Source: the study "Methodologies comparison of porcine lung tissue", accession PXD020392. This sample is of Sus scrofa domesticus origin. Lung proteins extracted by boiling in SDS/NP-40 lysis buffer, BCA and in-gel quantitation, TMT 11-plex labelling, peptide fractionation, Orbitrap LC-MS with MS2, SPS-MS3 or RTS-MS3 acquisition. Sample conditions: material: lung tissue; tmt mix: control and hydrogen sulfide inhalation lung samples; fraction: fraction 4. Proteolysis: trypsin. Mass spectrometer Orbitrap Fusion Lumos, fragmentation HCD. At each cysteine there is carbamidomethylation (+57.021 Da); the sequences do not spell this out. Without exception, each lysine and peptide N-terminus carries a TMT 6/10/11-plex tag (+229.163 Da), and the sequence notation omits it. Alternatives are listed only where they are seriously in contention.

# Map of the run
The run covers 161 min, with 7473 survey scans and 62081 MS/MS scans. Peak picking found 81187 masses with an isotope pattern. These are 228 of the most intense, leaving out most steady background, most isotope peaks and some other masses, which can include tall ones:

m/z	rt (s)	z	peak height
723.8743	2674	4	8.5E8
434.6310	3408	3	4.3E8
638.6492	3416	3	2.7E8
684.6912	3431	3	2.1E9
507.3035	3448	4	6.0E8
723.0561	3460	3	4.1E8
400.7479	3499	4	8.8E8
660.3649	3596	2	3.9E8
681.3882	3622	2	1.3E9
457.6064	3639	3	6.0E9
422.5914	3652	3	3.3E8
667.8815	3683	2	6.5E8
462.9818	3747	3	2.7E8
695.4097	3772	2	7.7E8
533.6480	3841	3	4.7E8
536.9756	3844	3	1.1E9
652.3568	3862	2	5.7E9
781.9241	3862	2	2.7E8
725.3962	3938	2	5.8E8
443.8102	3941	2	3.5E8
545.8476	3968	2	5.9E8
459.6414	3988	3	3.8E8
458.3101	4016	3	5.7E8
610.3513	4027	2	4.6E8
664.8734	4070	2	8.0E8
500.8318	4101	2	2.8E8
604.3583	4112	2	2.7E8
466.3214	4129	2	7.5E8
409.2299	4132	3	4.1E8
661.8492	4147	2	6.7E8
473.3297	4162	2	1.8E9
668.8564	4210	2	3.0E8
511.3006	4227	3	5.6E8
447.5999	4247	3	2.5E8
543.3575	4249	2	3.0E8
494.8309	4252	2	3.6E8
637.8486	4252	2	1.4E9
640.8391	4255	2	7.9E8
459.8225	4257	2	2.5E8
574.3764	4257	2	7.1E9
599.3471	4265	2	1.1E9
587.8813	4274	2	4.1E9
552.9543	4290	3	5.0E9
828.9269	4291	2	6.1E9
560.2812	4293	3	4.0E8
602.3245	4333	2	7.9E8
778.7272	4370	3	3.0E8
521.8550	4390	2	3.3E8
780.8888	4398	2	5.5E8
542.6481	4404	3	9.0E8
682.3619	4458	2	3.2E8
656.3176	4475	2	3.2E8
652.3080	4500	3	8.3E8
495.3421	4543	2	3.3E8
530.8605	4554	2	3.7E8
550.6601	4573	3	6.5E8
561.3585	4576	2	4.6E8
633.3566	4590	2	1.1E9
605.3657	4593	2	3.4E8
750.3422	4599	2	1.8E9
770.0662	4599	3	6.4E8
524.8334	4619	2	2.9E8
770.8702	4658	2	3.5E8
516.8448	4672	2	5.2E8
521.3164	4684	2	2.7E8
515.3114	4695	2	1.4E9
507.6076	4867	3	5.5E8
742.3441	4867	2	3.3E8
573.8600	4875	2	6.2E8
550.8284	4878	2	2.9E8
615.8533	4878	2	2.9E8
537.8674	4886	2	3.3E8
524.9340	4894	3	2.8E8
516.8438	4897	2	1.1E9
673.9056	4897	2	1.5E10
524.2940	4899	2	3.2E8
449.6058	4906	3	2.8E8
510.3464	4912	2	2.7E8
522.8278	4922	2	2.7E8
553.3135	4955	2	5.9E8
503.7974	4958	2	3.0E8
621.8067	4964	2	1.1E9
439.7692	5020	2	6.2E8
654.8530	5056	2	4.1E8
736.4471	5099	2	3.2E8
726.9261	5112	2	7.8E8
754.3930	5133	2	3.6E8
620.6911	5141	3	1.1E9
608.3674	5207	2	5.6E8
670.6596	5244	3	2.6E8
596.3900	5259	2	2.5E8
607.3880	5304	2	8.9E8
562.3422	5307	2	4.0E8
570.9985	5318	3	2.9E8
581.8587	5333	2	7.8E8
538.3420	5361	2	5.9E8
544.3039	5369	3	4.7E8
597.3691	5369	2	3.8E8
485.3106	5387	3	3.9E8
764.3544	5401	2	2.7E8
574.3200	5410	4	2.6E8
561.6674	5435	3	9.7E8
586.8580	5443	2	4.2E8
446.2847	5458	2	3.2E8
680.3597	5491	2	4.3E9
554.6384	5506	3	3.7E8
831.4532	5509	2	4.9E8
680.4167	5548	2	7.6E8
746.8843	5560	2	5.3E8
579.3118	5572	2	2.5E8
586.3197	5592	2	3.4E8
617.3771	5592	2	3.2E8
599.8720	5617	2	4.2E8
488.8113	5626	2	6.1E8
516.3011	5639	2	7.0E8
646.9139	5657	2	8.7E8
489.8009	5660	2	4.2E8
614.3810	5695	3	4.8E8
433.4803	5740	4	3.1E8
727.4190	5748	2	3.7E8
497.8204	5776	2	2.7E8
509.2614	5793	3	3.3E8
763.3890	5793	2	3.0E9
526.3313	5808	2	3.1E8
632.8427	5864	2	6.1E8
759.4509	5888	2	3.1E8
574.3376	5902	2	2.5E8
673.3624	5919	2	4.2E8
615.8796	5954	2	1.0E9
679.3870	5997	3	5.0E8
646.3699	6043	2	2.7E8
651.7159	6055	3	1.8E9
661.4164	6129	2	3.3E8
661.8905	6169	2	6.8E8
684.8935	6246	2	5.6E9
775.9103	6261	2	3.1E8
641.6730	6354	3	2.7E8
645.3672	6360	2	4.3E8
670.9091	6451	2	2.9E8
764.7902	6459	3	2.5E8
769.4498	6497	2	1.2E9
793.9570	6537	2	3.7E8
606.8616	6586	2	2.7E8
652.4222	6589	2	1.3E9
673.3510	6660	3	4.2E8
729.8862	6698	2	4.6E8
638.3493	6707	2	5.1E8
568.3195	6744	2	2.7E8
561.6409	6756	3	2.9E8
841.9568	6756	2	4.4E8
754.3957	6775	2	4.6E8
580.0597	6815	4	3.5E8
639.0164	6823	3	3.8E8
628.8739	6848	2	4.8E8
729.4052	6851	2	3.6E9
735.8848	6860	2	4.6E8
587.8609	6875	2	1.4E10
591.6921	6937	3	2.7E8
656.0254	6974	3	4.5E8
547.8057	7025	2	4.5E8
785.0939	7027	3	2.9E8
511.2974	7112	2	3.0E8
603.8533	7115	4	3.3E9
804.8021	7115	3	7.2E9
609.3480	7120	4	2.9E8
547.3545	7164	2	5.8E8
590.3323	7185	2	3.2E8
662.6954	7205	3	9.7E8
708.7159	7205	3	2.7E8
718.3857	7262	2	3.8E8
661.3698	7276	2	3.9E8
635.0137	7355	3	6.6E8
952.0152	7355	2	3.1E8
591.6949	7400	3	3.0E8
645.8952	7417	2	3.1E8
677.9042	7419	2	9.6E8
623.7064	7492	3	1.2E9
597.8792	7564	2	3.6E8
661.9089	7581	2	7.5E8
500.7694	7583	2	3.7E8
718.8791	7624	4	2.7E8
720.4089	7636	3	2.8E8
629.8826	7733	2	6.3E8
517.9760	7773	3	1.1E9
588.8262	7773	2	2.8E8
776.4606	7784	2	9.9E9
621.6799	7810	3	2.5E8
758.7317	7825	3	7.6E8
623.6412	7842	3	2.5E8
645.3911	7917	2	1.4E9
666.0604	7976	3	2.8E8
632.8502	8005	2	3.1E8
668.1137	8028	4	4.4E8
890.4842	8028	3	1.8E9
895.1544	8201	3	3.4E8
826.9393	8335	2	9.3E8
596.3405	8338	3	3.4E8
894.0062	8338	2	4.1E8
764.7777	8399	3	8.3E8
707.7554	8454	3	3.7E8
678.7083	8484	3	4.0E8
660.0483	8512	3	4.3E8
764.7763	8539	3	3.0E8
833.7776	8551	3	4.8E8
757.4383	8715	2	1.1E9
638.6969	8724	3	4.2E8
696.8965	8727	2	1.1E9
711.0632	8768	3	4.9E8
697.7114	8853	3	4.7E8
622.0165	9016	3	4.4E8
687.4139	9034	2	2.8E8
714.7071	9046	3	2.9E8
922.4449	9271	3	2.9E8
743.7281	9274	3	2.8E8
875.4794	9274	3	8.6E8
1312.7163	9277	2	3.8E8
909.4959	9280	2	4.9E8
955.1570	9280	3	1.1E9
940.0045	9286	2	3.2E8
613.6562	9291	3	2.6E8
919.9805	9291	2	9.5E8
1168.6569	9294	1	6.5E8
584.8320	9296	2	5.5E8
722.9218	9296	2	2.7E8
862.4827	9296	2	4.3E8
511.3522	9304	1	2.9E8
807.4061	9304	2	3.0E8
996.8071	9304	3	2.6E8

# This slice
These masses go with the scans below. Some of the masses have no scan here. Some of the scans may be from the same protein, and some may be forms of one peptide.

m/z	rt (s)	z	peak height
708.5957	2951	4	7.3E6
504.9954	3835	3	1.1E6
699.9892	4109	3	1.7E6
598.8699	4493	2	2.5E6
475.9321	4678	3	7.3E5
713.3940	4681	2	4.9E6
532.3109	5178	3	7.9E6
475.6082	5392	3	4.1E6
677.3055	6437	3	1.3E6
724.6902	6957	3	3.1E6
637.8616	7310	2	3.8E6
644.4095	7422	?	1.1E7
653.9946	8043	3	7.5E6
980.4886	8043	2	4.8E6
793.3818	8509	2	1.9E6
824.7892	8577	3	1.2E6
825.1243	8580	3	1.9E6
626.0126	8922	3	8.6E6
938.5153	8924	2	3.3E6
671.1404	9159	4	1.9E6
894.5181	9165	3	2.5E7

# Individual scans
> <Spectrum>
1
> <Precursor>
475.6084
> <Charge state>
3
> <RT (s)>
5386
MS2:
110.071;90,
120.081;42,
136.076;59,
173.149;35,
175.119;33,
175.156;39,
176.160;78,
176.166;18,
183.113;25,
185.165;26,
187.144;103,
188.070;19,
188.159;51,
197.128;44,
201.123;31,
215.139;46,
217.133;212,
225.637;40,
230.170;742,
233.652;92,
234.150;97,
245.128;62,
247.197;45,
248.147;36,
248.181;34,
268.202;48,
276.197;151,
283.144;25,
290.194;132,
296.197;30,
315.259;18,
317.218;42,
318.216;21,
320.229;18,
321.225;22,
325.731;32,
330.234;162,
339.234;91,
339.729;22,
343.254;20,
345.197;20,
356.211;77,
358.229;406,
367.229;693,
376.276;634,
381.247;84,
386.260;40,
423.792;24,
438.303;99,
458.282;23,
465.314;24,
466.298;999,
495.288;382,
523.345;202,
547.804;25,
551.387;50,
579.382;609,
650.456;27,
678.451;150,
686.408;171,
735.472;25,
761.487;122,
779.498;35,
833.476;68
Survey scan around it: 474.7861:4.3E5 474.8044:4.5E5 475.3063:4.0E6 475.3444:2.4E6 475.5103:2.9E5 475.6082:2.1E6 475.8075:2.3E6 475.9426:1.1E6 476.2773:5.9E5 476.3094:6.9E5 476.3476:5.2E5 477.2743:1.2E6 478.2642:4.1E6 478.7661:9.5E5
Peptide call: QHPFYFK
Probability: 0.99
Competing matches: none close
Matched peaks: 110.071 (immonium H) | 120.081 (immonium F) | 136.076 (immonium Y) | 230.170 (whole tag) | 248.147 (b(2)(2+)) | 330.234 (a(1)) | 358.229 (b(1)) | 376.276 (y(1)) | 495.288 (b(2)) | 523.345 (y(2)) | 686.408 (y(3)) | 833.476 (y(4))

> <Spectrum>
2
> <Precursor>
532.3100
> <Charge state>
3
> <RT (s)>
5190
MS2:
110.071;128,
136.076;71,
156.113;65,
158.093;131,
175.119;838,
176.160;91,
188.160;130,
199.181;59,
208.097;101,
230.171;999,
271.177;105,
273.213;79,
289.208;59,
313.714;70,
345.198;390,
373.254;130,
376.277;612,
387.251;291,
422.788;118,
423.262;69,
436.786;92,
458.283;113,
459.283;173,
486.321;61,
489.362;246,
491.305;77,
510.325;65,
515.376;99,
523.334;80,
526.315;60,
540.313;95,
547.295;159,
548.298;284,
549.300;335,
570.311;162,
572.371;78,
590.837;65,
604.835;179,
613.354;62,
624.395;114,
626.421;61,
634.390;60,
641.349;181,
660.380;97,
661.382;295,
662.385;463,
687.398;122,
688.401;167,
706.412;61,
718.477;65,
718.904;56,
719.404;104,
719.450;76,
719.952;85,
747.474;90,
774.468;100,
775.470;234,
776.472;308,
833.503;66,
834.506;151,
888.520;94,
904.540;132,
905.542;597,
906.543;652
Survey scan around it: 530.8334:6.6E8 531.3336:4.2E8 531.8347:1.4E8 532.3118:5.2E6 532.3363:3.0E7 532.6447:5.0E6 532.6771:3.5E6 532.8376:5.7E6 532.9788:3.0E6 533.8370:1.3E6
Peptide call: KEEAYELVR
Probability: 0.45
Competing matches: none close
Matched peaks: 136.076 (immonium Y) | 158.093 (y(1)-NH3) | 175.119 (y(1)) | 230.171 (whole tag) | 423.262 (b(3)(2+)) | 526.315 (p-H2O(3+)) | 540.313 (b(5)(2+)) | 604.835 (b(6)(2+)) | 661.382 (b(7)(2+))

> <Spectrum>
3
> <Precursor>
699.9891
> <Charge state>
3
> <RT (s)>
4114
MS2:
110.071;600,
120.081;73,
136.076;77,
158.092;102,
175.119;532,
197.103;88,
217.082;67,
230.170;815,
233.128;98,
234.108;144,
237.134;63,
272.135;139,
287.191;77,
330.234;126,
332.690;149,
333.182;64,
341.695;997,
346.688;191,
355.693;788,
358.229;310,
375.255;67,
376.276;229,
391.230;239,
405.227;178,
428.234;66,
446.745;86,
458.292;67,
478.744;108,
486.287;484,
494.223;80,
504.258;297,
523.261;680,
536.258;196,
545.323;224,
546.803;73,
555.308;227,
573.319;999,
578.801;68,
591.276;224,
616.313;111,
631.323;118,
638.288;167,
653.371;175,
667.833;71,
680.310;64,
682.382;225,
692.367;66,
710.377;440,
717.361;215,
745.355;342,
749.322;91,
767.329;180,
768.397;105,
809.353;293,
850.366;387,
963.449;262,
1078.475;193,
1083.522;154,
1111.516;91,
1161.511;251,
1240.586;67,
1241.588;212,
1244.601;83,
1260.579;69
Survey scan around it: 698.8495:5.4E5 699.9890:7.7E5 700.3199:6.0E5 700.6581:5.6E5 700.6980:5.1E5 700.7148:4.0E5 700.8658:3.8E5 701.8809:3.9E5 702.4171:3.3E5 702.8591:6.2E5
Peptide call: QQSHVM(+15.99)DIM(+15.99)EDSFNR
Probability: 0.99
Competing matches: none close
Matched peaks: 110.071 (immonium H) | 120.081 (immonium F) | 158.092 (y(1)-NH3) | 175.119 (y(1)) | 230.170 (whole tag) | 237.134 (int. HV) | 272.135 (y(2)-NH3) | 330.234 (a(1)) | 346.688 (b(4)-H2O(2+)) | 355.693 (b(4)(2+)) | 358.229 (b(1)) | 405.227 (b(5)(2+)) | 458.292 (a(2)) | 478.744 (b(6)(2+)) | 486.287 (b(2)) | 523.261 (y(4)) | 536.258 (b(7)(2+)) | 545.323 (a(3)) | 555.308 (b(3)-H2O) | 573.319 (b(3)) | 638.288 (y(5)) | 682.382 (a(4)) | 692.367 (b(4)-H2O) | 710.377 (b(4)) | 749.322 (y(6)-H2O) | 767.329 (y(6)) | 850.366 (y(7)-CH4SO) | 963.449 (y(8)-CH4SO) | 1078.475 (y(9)-CH4SO)

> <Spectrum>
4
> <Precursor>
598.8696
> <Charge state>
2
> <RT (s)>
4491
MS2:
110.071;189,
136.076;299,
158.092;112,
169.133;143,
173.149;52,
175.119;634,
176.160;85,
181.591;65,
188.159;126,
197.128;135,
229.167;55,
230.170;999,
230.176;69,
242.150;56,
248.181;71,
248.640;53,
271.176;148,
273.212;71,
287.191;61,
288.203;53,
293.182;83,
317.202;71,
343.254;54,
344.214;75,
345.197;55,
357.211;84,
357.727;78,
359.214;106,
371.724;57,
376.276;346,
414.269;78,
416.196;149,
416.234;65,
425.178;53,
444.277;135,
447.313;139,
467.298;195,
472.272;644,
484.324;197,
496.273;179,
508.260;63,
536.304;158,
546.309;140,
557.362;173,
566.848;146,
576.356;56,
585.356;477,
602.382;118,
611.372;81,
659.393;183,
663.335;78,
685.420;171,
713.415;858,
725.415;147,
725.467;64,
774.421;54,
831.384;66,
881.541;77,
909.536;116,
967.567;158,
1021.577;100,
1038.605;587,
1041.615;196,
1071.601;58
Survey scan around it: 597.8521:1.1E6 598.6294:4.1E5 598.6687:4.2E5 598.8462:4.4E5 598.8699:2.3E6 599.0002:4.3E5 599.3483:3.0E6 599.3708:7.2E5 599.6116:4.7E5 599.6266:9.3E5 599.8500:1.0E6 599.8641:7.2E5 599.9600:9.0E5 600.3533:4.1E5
Peptide call: GGQLQPVLR
Probability: 0.99
Competing matches: none close
Matched peaks: 158.092 (y(1)-NH3) | 175.119 (y(1)) | 230.170 (whole tag) | 271.176 (y(2)-NH3) | 287.191 (b(1)) | 288.203 (y(2)) | 344.214 (b(2)) | 444.277 (a(3)) | 467.298 (y(4)-NH3) | 472.272 (b(3)) | 484.324 (y(4)) | 557.362 (a(4)) | 585.356 (b(4)) | 685.420 (a(5)) | 713.415 (b(5)) | 725.467 (y(6)) | 881.541 (a(7)) | 909.536 (b(7))

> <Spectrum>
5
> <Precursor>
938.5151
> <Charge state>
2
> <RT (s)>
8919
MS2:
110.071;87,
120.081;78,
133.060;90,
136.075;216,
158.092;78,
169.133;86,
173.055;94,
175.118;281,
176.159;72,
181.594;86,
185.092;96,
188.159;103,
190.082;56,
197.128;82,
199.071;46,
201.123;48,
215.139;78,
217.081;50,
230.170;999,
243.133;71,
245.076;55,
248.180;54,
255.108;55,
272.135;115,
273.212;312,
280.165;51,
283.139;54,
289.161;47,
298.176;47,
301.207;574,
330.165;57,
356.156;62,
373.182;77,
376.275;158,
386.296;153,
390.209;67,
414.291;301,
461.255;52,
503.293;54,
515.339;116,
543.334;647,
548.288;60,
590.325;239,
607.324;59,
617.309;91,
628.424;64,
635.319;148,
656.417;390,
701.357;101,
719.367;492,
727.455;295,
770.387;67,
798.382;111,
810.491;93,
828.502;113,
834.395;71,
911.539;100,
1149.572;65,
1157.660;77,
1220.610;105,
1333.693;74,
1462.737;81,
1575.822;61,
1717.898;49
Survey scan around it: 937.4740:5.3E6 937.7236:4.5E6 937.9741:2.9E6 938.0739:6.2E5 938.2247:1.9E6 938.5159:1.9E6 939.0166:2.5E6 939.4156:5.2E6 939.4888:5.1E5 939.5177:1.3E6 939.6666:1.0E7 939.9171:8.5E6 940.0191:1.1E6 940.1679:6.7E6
Peptide call: AIELATTLDESLTNR
Probability: 0.99
Competing matches: none close
Matched peaks: 158.092 (y(1)-NH3) | 175.118 (y(1)) | 197.128 (int. TL-H2O) | 199.071 (int. ES-H2O) | 201.123 (int. SL) | 215.139 (int. TL) | 217.081 (int. ES) | 230.170 (whole tag) | 243.133 (int. IE) | 245.076 (int. DE) | 272.135 (y(2)-NH3) | 273.212 (a(1)) | 289.161 (y(2)) | 301.207 (b(1)) | 330.165 (int. TLD) | 373.182 (y(3)-NH3) | 386.296 (a(2)) | 390.209 (y(3)) | 414.291 (b(2)) | 503.293 (y(4)) | 515.339 (a(3)) | 543.334 (b(3)) | 590.325 (y(5)) | 628.424 (a(4)) | 656.417 (b(4)) | 701.357 (y(6)-H2O) | 719.367 (y(6)) | 727.455 (b(5)) | 810.491 (b(6)-H2O) | 828.502 (b(6)) | 834.395 (y(7)) | 911.539 (b(7)-H2O) | 1149.572 (y(10)) | 1157.660 (b(9)) | 1220.610 (y(11)) | 1333.693 (y(12)) | 1462.737 (y(13)) | 1575.822 (y(14))

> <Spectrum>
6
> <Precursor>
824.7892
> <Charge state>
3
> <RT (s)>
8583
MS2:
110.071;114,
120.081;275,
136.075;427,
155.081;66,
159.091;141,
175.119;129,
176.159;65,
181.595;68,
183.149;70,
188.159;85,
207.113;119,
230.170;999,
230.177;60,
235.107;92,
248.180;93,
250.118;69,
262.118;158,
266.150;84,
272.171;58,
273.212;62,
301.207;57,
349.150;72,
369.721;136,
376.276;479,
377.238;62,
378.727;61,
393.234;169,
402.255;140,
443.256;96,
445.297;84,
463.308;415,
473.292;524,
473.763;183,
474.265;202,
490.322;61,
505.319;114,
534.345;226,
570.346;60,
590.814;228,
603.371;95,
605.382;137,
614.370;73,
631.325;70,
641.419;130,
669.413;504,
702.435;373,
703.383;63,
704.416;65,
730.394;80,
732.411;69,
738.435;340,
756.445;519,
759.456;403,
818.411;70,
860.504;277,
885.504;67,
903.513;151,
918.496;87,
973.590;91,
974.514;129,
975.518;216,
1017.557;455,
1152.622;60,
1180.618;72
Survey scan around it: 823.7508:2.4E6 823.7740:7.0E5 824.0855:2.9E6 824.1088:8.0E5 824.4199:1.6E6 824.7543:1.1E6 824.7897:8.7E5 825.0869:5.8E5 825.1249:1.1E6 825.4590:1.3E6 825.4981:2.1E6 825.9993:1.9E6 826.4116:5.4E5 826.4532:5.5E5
Peptide call: ATAPVSFNYYGVITGPAASK
Probability: 0.99
Competing matches: none close
Matched peaks: 120.081 (immonium F) | 136.075 (immonium Y) | 155.081 (int. GP) | 207.113 (int. SF-CO) | 230.170 (whole tag) | 235.107 (int. SF) | 262.118 (int. FN) | 273.212 (a(1)) | 301.207 (b(1)) | 349.150 (int. SFN) | 376.276 (y(1)) | 402.255 (b(2)) | 445.297 (a(3)) | 463.308 (y(2)) | 473.292 (b(3)) | 534.345 (y(3)) | 570.346 (b(4)) | 605.382 (y(4)) | 641.419 (a(5)) | 669.413 (b(5)) | 702.435 (y(5)) | 738.435 (b(6)-H2O) | 756.445 (b(6)) | 759.456 (y(6)) | 860.504 (y(7)) | 885.504 (b(7)-H2O) | 903.513 (b(7)) | 973.590 (y(8)) | 1017.557 (b(8)) | 1152.622 (a(9)) | 1180.618 (b(9))

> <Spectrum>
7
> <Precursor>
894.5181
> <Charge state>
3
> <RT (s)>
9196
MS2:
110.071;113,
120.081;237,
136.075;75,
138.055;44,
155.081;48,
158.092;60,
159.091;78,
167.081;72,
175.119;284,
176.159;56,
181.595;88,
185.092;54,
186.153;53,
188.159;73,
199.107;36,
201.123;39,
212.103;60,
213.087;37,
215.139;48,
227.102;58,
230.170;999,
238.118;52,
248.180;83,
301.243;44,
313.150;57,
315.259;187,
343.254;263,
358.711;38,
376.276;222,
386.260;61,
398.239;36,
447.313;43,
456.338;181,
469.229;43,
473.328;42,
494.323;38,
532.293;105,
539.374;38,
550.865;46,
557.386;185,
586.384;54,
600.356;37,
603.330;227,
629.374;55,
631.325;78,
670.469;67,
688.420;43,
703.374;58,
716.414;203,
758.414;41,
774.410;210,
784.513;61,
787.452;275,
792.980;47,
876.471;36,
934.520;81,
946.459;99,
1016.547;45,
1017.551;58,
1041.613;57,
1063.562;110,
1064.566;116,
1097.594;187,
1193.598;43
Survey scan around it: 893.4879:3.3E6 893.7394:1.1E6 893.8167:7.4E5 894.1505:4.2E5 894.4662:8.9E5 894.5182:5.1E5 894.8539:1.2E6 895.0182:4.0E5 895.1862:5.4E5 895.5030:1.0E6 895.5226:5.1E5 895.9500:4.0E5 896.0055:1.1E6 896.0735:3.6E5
Peptide call: LITINQEWKPIEELQNVR
Probability: 0.99
Competing matches: none close
Matched peaks: 158.092 (y(1)-NH3) | 159.091 (immonium W) | 175.119 (y(1)) | 230.170 (whole tag) | 315.259 (a(1)) | 343.254 (b(1)) | 456.338 (b(2)) | 469.229 (int. PIEE) | 539.374 (b(3)-H2O) | 557.386 (b(3)) | 629.374 (y(5)) | 670.469 (b(4)) | 758.414 (y(6)) | 784.513 (b(5)) | 792.980 (b(9)(2+)) | 1041.613 (b(7)) | 1097.594 (y(9))

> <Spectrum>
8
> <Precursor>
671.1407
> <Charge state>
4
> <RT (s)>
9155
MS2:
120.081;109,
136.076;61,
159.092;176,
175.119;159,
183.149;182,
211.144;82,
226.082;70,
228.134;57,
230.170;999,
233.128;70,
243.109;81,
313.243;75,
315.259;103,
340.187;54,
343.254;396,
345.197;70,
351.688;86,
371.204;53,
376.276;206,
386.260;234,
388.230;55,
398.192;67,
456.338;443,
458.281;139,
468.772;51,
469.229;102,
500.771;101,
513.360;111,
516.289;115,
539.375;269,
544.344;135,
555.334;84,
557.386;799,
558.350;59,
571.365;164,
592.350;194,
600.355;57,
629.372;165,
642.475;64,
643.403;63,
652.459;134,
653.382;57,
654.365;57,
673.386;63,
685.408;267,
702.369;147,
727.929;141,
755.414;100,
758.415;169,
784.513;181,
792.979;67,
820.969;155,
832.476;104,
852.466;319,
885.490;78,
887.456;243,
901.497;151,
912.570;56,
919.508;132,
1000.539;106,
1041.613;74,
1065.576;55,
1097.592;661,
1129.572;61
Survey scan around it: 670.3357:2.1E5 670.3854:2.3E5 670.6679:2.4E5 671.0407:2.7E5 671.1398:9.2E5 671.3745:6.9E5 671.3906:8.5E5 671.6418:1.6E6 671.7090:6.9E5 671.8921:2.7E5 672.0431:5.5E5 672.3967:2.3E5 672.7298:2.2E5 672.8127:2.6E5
The same neutral mass as scan 7, in a different charge state. Recurring here: scan 7's b(3), b(5), b(7), b(9)(2+), y(1), y(5), y(6) and y(9).
Peptide call: LITINQEWKPIEELQNVR
Probability: 0.99
Competing matches: none close
Matched peaks: 159.092 (immonium W) | 175.119 (y(1)) | 183.149 (int. PI-CO) | 211.144 (int. PI) | 228.134 (int. IN) | 230.170 (whole tag) | 243.109 (int. NQ) | 315.259 (a(1)) | 340.187 (int. PIE) | 343.254 (b(1)) | 371.204 (y(3)-NH3) | 388.230 (y(3)) | 456.338 (b(2)) | 469.229 (int. PIEE) | 500.771 (y(8)(2+)) | 516.289 (y(4)) | 539.375 (b(3)-H2O) | 544.344 (int. WK) | 557.386 (b(3)) | 629.372 (y(5)) | 652.459 (b(4)-H2O) | 673.386 (int. EWK) | 727.929 (y(10)(2+)) | 758.415 (y(6)) | 784.513 (b(5)) | 792.979 (b(9)(2+)) | 820.969 (y(11)(2+)) | 885.490 (y(12)(2+)) | 887.456 (y(7)) | 912.570 (b(6)) | 1000.539 (y(8)) | 1041.613 (b(7)) | 1097.592 (y(9))

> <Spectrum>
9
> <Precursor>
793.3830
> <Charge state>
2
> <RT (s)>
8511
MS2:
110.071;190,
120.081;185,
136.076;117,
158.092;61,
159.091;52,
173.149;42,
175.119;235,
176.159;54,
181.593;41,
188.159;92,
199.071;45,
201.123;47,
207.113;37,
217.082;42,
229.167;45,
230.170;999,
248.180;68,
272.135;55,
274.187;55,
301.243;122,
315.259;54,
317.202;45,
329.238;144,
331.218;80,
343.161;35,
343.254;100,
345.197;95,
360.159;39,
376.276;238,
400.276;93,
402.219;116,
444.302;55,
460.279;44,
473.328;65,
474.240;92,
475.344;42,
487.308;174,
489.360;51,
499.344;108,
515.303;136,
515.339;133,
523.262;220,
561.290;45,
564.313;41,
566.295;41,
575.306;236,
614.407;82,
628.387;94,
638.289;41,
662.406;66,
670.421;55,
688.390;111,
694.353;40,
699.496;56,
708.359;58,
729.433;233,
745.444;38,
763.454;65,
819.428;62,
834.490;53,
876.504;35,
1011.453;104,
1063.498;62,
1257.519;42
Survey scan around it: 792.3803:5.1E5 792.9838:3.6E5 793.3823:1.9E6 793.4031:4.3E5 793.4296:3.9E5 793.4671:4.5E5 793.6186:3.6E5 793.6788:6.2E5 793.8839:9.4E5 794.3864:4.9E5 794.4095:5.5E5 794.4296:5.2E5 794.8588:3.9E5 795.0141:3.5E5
Against scan 3, this peptide measures about 512.19 Da lighter. The peaks in common include scan 3's y(1), y(4) and y(5).
Peptide call: VMDIMEDSFNR
Probability: 0.99
Competing matches: none close
Matched peaks: 120.081 (immonium F) | 158.092 (y(1)-NH3) | 175.119 (y(1)) | 230.170 (whole tag) | 272.135 (y(2)-NH3) | 301.243 (a(1)) | 329.238 (b(1)) | 360.159 (int. MDI) | 460.279 (b(2)) | 523.262 (y(4)) | 575.306 (b(3)) | 638.289 (y(5)) | 688.390 (b(4)) | 819.428 (b(5)) | 1011.453 (y(8)) | 1063.498 (b(7)) | 1257.519 (y(10))

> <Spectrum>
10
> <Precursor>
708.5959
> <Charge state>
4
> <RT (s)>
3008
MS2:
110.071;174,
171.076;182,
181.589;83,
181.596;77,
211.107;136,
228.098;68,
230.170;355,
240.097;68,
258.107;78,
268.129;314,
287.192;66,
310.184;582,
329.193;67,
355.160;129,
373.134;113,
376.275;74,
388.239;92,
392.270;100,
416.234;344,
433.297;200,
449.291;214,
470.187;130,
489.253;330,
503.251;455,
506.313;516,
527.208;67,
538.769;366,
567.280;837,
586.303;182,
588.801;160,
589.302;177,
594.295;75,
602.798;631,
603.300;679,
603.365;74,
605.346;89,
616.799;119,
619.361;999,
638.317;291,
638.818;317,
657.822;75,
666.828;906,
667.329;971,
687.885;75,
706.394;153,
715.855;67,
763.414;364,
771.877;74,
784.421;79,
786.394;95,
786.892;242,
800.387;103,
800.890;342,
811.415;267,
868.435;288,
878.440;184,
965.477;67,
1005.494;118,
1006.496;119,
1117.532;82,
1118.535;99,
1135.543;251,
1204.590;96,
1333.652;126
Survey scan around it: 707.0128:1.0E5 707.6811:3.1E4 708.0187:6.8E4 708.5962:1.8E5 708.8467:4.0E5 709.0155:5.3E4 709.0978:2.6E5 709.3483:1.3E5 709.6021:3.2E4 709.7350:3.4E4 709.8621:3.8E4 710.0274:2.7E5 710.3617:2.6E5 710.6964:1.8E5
Peptide call: no peptide assigned

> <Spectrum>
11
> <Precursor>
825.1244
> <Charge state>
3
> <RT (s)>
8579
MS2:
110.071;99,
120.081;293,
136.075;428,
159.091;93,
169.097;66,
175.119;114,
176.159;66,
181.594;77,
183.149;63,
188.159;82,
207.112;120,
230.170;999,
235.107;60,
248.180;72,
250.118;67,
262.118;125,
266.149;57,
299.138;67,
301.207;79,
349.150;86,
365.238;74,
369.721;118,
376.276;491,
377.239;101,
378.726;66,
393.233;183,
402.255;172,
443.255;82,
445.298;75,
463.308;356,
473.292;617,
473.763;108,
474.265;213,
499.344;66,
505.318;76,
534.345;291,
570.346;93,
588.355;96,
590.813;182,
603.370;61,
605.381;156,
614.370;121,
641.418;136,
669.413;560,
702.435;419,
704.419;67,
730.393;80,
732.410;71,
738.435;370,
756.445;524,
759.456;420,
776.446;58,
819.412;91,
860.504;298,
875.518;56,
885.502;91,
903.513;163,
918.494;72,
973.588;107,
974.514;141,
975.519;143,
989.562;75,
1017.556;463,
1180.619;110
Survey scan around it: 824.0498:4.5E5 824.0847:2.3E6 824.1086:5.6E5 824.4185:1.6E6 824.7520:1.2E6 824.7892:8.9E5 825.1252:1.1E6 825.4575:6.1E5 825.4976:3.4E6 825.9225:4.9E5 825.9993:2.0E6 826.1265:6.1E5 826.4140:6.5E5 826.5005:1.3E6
Peptide call: ATAPVSFNYYGVITGPAASK isolated at M+1
Probability: 0.99
Competing matches: none close
Matched peaks: 120.081 (immonium F) | 136.075 (immonium Y) | 169.097 (int. AP) | 207.112 (int. SF-CO) | 230.170 (whole tag) | 235.107 (int. SF) | 262.118 (int. FN) | 301.207 (b(1)) | 349.150 (int. SFN) | 376.276 (y(1)) | 402.255 (b(2)) | 445.298 (a(3)) | 463.308 (y(2)) | 473.292 (b(3)) | 534.345 (y(3)) | 570.346 (b(4)) | 588.355 (y(4)-NH3) | 605.381 (y(4)) | 641.418 (a(5)) | 669.413 (b(5)) | 702.435 (y(5)) | 738.435 (b(6)-H2O) | 756.445 (b(6)) | 759.456 (y(6)) | 860.504 (y(7)) | 875.518 (a(7)) | 885.502 (b(7)-H2O) | 903.513 (b(7)) | 973.588 (y(8)) | 989.562 (a(8)) | 1017.556 (b(8)) | 1180.619 (b(9))

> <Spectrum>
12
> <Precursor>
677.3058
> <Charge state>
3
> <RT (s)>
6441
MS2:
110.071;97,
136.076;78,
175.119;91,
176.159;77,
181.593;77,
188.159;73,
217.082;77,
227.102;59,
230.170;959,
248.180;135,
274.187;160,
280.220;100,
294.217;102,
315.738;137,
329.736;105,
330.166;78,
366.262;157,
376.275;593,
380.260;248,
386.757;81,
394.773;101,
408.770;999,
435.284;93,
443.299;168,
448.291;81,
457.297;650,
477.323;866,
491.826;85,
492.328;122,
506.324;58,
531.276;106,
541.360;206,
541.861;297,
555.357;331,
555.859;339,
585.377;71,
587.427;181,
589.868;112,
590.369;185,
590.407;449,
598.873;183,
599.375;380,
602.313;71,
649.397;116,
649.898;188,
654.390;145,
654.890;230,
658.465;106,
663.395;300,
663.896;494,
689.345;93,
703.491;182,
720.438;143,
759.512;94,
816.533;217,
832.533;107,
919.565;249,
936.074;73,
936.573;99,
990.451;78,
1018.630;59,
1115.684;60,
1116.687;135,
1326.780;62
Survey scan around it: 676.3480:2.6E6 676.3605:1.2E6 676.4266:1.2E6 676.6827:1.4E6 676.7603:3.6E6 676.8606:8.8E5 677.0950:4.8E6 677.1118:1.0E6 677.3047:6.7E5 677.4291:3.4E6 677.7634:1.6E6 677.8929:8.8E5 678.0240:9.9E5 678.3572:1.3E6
Peptide call: WDASASEPEYM(+15.99)EDVR
Probability: 0.90
Competing matches: none close
Matched peaks: 136.076 (immonium Y) | 175.119 (y(1)) | 230.170 (whole tag) | 274.187 (y(2)) | 531.276 (b(2)) | 602.313 (b(3)) | 689.345 (b(4)) | 990.451 (y(8)-CH4SO)

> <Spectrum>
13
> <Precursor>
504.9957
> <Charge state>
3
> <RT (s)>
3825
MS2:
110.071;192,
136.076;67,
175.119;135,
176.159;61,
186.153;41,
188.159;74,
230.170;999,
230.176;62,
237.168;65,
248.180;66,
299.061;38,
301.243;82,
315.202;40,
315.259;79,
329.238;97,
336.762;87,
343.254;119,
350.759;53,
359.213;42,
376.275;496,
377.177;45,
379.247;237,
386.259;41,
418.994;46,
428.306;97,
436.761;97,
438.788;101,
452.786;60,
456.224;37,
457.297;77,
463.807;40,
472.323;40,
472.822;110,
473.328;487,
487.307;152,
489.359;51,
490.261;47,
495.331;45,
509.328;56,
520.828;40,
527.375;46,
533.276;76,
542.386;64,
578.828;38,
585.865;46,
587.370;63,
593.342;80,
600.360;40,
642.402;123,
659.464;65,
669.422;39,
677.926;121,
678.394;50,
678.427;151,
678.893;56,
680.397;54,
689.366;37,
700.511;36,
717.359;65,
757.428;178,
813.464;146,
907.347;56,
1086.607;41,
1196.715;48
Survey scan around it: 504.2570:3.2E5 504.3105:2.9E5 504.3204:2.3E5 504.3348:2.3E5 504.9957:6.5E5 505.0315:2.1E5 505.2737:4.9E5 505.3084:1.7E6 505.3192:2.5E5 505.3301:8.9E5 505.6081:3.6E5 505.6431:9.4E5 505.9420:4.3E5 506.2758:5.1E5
Peptide call: LKPENPK
Probability: 0.99
Competing matches: none close
Matched peaks: 230.170 (whole tag) | 237.168 (y(2)(2+)) | 315.259 (a(1)) | 343.254 (b(1)) | 350.759 (b(2)(2+)) | 376.275 (y(1)) | 463.807 (b(4)(2+)) | 473.328 (y(2)) | 520.828 (b(5)(2+)) | 585.865 (y(6)(2+)) | 587.370 (y(3)) | 700.511 (b(2)) | 813.464 (y(5))

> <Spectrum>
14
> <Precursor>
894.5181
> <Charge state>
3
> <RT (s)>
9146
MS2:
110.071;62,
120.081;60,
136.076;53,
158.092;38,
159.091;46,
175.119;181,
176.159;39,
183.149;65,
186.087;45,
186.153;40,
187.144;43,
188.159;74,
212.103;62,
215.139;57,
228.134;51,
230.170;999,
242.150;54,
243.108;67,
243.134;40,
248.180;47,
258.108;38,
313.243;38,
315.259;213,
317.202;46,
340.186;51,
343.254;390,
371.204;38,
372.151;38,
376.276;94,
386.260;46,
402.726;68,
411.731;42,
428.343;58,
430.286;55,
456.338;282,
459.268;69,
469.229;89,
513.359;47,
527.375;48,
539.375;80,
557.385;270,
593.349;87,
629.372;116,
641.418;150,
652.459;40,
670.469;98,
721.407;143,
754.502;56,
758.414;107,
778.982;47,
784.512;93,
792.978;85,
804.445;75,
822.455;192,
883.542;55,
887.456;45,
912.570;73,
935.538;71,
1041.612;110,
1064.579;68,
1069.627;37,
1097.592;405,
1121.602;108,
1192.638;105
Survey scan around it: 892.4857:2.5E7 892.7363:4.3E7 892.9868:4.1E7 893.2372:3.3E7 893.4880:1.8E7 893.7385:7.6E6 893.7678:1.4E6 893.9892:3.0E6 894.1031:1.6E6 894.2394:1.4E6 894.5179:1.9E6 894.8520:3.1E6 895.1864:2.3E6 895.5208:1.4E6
The same precursor as scan 7. Shared peaks include that scan's b(4), b(5), b(7), b(9)(2+), y(1), y(5), y(6) and y(9).
Peptide call: LITINQEWKPIEELQNVR
Probability: 0.99
Competing matches: none close
Matched peaks: 158.092 (y(1)-NH3) | 159.091 (immonium W) | 175.119 (y(1)) | 187.144 (int. IT-CO) | 215.139 (int. IT) | 228.134 (int. IN) | 230.170 (whole tag) | 242.150 (int. LQ) | 243.108 (int. NQ) | 243.134 (int. IE) | 258.108 (int. QE) | 315.259 (a(1)) | 340.186 (int. PIE) | 343.254 (b(1)) | 371.204 (y(3)-NH3) | 372.151 (int. NQE) | 428.343 (a(2)) | 456.338 (b(2)) | 469.229 (int. PIEE) | 539.375 (b(3)-H2O) | 557.385 (b(3)) | 629.372 (y(5)) | 652.459 (b(4)-H2O) | 670.469 (b(4)) | 758.414 (y(6)) | 784.512 (b(5)) | 792.978 (b(9)(2+)) | 887.456 (y(7)) | 912.570 (b(6)) | 1041.612 (b(7)) | 1097.592 (y(9))
Likely also present: ILANLEQGLAEDGGMSSM(+15.99)AQENR (3+), giving 527.375 (b(3)) | 641.418 (b(4)) | 754.502 (b(5)) | 883.542 (b(6))

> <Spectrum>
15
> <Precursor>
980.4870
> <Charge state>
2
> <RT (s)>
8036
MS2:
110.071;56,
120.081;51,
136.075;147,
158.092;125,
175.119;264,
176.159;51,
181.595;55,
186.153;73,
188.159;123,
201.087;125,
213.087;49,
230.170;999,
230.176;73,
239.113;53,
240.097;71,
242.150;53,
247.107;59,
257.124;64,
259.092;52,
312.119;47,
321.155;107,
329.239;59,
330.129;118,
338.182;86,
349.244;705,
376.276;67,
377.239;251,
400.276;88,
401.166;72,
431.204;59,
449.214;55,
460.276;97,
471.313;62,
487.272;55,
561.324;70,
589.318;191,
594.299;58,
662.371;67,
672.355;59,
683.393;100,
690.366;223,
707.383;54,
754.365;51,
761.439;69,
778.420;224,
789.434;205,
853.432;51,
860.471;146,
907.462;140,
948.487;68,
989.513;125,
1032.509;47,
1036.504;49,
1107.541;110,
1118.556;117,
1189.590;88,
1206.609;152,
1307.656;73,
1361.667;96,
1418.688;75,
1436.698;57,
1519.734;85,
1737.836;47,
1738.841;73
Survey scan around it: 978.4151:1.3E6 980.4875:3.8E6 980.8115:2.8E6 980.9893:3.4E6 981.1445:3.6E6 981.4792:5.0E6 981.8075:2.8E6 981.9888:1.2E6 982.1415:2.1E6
Peptide call: FM(+15.99)ETVAEEALQQYR
Probability: 0.99
Competing matches: none close
Matched peaks: 120.081 (immonium F) | 136.075 (immonium Y) | 158.092 (y(1)-NH3) | 175.119 (y(1)) | 201.087 (int. AE) | 230.170 (whole tag) | 242.150 (int. LQ) | 257.124 (int. QQ) | 259.092 (int. EE) | 312.119 (int. AEE-H2O) | 321.155 (y(2)-NH3) | 330.129 (int. AEE) | 338.182 (y(2)) | 349.244 (a(1)) | 377.239 (b(1)) | 401.166 (int. AEEA) | 449.214 (y(3)-NH3) | 460.276 (b(2)-CH4SO) | 589.318 (b(3)-CH4SO) | 594.299 (y(4)) | 690.366 (b(4)-CH4SO) | 707.383 (y(5)) | 754.365 (b(4)) | 778.420 (y(6)) | 789.434 (b(5)-CH4SO) | 853.432 (b(5)) | 860.471 (b(6)-CH4SO) | 907.462 (y(7)) | 948.487 (p-CH4SO(2+)) | 989.513 (b(7)-CH4SO) | 1036.504 (y(8)) | 1107.541 (y(9)) | 1118.556 (b(8)-CH4SO) | 1189.590 (y(10)-NH3) | 1206.609 (y(10)) | 1307.656 (y(11)) | 1418.688 (y(12)-H2O) | 1436.698 (y(12)) | 1519.734 (y(13)-CH4SO)

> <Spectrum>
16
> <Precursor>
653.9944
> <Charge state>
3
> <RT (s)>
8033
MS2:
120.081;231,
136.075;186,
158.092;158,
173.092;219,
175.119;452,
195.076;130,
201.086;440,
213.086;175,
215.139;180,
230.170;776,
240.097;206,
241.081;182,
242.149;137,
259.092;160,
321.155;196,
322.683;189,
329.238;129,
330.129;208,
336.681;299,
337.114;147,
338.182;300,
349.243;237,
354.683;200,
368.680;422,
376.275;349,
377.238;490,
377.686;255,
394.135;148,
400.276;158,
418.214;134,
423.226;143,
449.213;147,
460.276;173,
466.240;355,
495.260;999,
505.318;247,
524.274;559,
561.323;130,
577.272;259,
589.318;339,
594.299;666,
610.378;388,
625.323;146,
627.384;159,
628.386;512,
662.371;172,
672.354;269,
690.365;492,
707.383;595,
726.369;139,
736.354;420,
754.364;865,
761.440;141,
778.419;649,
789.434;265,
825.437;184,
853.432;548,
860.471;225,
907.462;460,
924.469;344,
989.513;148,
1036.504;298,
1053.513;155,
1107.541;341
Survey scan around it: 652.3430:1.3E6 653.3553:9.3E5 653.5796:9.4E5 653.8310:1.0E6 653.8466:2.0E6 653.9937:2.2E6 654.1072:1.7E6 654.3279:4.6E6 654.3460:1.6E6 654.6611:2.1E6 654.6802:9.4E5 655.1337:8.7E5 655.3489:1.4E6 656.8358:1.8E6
The same neutral mass as scan 15, in a different charge state and at about the same time. Shared peaks include that scan's y(1), y(2), y(4), y(5), y(6), y(7), y(8) and y(9).
Peptide call: FM(+15.99)ETVAEEALQQYR
Probability: 0.99
Competing matches: none close
Matched peaks: 120.081 (immonium F) | 136.075 (immonium Y) | 158.092 (y(1)-NH3) | 173.092 (int. AE-CO) | 175.119 (y(1)) | 201.086 (int. AE) | 230.170 (whole tag) | 241.081 (int. EE-H2O) | 242.149 (int. LQ) | 259.092 (int. EE) | 321.155 (y(2)-NH3) | 330.129 (int. AEE) | 338.182 (y(2)) | 349.243 (a(1)) | 377.238 (b(1)) | 449.213 (y(3)-NH3) | 460.276 (b(2)-CH4SO) | 466.240 (y(3)) | 524.274 (b(2)) | 577.272 (y(4)-NH3) | 589.318 (b(3)-CH4SO) | 594.299 (y(4)) | 625.323 (a(3)) | 690.365 (b(4)-CH4SO) | 707.383 (y(5)) | 726.369 (a(4)) | 736.354 (b(4)-H2O) | 754.364 (b(4)) | 778.419 (y(6)) | 789.434 (b(5)-CH4SO) | 825.437 (a(5)) | 853.432 (b(5)) | 860.471 (b(6)-CH4SO) | 907.462 (y(7)) | 924.469 (b(6)) | 989.513 (b(7)-CH4SO) | 1036.504 (y(8)) | 1053.513 (b(7)) | 1107.541 (y(9))

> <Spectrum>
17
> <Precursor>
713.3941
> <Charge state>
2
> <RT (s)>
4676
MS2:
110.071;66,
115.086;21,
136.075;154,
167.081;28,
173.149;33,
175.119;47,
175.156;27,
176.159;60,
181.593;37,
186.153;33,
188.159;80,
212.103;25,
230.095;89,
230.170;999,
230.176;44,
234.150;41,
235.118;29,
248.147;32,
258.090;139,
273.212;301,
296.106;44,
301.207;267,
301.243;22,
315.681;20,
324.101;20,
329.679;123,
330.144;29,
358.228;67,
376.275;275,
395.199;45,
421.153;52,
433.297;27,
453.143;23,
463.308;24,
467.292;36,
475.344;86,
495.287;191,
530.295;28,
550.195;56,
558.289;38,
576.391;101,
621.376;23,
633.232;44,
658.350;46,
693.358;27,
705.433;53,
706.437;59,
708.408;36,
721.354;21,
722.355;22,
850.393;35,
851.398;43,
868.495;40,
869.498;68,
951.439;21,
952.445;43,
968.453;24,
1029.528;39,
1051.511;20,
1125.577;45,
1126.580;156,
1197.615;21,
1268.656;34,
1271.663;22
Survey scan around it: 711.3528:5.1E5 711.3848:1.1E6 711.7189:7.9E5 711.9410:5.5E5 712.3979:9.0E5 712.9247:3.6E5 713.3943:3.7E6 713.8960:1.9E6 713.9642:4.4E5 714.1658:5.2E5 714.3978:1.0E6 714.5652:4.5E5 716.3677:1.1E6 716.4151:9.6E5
Peptide call: APCYETVK
Probability: 0.99
Competing matches: none close
Matched peaks: 136.075 (immonium Y) | 230.170 (whole tag) | 273.212 (a(1)) | 301.207 (b(1)) | 376.275 (y(1)) | 421.153 (int. PCY) | 453.143 (int. CYE) | 475.344 (y(2)) | 530.295 (a(3)) | 550.195 (int. PCYE) | 558.289 (b(3)) | 576.391 (y(3)) | 693.358 (a(4)) | 705.433 (y(4)) | 721.354 (b(4)) | 850.393 (b(5)) | 868.495 (y(5)) | 951.439 (b(6)) | 1125.577 (y(7))

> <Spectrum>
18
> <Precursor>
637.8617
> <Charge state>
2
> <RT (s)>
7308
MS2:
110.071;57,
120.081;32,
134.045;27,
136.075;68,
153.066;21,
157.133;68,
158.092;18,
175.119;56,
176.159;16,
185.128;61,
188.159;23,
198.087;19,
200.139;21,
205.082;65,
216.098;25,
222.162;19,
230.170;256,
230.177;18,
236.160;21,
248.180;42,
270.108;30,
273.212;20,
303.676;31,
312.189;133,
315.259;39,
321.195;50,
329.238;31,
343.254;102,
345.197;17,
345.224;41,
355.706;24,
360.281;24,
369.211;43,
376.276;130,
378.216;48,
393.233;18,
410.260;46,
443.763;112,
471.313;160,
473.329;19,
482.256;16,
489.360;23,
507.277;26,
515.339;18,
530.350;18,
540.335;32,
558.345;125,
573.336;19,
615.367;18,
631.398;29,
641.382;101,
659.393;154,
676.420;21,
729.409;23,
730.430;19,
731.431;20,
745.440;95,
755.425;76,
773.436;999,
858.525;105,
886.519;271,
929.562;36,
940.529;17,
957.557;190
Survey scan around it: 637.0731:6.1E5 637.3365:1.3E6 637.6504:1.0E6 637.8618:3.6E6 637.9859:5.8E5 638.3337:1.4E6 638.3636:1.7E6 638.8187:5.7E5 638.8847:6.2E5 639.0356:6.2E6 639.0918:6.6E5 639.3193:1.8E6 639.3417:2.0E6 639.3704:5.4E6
Peptide call: LQSTNLALAD
Probability: 0.99
Competing matches: none close
Matched peaks: 134.045 (y(1)) | 157.133 (int. LA-CO) | 185.128 (int. LA) | 198.087 (int. QS-H2O) | 205.082 (y(2)) | 216.098 (int. QS) | 230.170 (whole tag) | 315.259 (a(1)) | 343.254 (b(1)) | 471.313 (b(2)) | 530.350 (a(3)) | 540.335 (b(3)-H2O) | 558.345 (b(3)) | 631.398 (a(4)) | 641.382 (b(4)-H2O) | 659.393 (b(4)) | 745.440 (a(5)) | 755.425 (b(5)-H2O) | 773.436 (b(5)) | 858.525 (a(6)) | 886.519 (b(6)) | 929.562 (a(7)) | 940.529 (b(7)-NH3) | 957.557 (b(7))

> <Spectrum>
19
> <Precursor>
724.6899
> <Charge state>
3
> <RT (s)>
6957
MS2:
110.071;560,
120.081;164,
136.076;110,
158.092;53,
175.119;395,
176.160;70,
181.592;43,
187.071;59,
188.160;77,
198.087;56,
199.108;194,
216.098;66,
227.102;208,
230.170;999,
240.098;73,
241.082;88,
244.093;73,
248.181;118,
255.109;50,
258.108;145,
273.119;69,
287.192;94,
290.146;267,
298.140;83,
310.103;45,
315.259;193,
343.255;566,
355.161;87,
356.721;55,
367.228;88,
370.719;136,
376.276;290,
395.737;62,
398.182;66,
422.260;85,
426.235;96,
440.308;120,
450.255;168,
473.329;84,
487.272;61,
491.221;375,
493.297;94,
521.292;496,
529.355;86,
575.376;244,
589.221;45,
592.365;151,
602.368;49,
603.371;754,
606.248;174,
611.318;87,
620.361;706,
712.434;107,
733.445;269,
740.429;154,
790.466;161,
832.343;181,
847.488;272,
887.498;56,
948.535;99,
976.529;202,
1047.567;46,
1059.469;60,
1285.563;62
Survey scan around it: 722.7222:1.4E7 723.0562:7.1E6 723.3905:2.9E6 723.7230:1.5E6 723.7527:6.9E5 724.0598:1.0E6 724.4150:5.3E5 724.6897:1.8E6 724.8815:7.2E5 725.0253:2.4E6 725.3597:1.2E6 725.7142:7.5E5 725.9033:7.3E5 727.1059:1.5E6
Peptide call: IPYHFPEAGVPEN(+0.98)SNDR
Probability: 0.95
Competing matches: none close
Matched peaks: 110.071 (immonium H) | 120.081 (immonium F) | 136.076 (immonium Y) | 158.092 (y(1)-NH3) | 175.119 (y(1)) | 199.108 (int. PE-CO) | 227.102 (int. PE) | 230.170 (whole tag) | 240.098 (int. EAG-H2O) | 258.108 (int. EAG) | 273.119 (y(2)-NH3) | 290.146 (y(2)) | 298.140 (int. PEA) | 315.259 (a(1)) | 343.255 (b(1)) | 355.161 (int. PEAG) | 370.719 (b(4)(2+)) | 398.182 (int. PYH) | 440.308 (b(2)) | 491.221 (y(4)) | 575.376 (a(3)) | 589.221 (y(5)-NH3) | 603.371 (b(3)) | 606.248 (y(5)) | 712.434 (a(4)) | 740.429 (b(4)) | 832.343 (y(7)) | 887.498 (b(5)) | 1059.469 (y(10)) | 1285.563 (y(12))

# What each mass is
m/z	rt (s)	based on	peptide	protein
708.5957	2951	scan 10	unknown	-
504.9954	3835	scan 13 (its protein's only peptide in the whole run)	LKPENPK	HRH1 (rests on one peptide)
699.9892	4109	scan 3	QQSHVM(+15.99)DIM(+15.99)EDSFNR	CLU
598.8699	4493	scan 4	GGQLQPVLR	tRNA (34-2'-O)-methyltransferase regulator WDR6 (A0A8D0X7P2)
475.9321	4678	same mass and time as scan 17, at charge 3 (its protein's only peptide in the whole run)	APCYETVK	TSPAN4 (rests on one peptide)
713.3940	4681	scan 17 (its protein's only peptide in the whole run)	APCYETVK	TSPAN4 (rests on one peptide)
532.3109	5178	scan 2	KEEAYELVR (only a guess)	NAA15, if the peptide is right
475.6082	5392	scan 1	QHPFYFK	NAA15
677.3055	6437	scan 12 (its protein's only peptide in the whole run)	WDASASEPEYM(+15.99)EDVR	MFN1 (rests on one peptide)
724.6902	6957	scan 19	IPYHFPEAGVPEN(+0.98)SNDR	CLU
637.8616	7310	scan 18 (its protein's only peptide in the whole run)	LQSTNLALAD	BAG1 (rests on one peptide)
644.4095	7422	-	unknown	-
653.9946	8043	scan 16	FM(+15.99)ETVAEEALQQYR	CLU
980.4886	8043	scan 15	FM(+15.99)ETVAEEALQQYR	CLU
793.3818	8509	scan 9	VMDIMEDSFNR	CLU
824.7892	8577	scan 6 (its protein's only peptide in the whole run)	ATAPVSFNYYGVITGPAASK	BROX (rests on one peptide)
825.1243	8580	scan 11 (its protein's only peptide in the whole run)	ATAPVSFNYYGVITGPAASK isolated at M+1	BROX (rests on one peptide)
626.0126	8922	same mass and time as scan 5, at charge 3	AIELATTLDESLTNR	NAA15
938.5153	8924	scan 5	AIELATTLDESLTNR	NAA15
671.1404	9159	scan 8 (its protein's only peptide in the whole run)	LITINQEWKPIEELQNVR	Normal mucosa of esophagus-specific gene 1 protein (A0A8D1GCT8) (rests on one peptide)
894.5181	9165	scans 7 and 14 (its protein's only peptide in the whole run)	LITINQEWKPIEELQNVR	Normal mucosa of esophagus-specific gene 1 protein (A0A8D1GCT8) (rests on one peptide)

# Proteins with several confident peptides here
- Scans 1 and 5: 2 peptides of N-alpha-acetyltransferase 15, NatA auxiliary subunit (NAA15, A0A4X1VFZ9). These scans cover residues 550-556 and 783-797 of its 866 residues. Scan 2 may belong here too.
- Scans 3, 9, 15, 16 and 19: 4 peptides of Clusterin (CLU, Q29549). These scans cover residues 168-182, 265-281 and 427-440 of its 446 residues.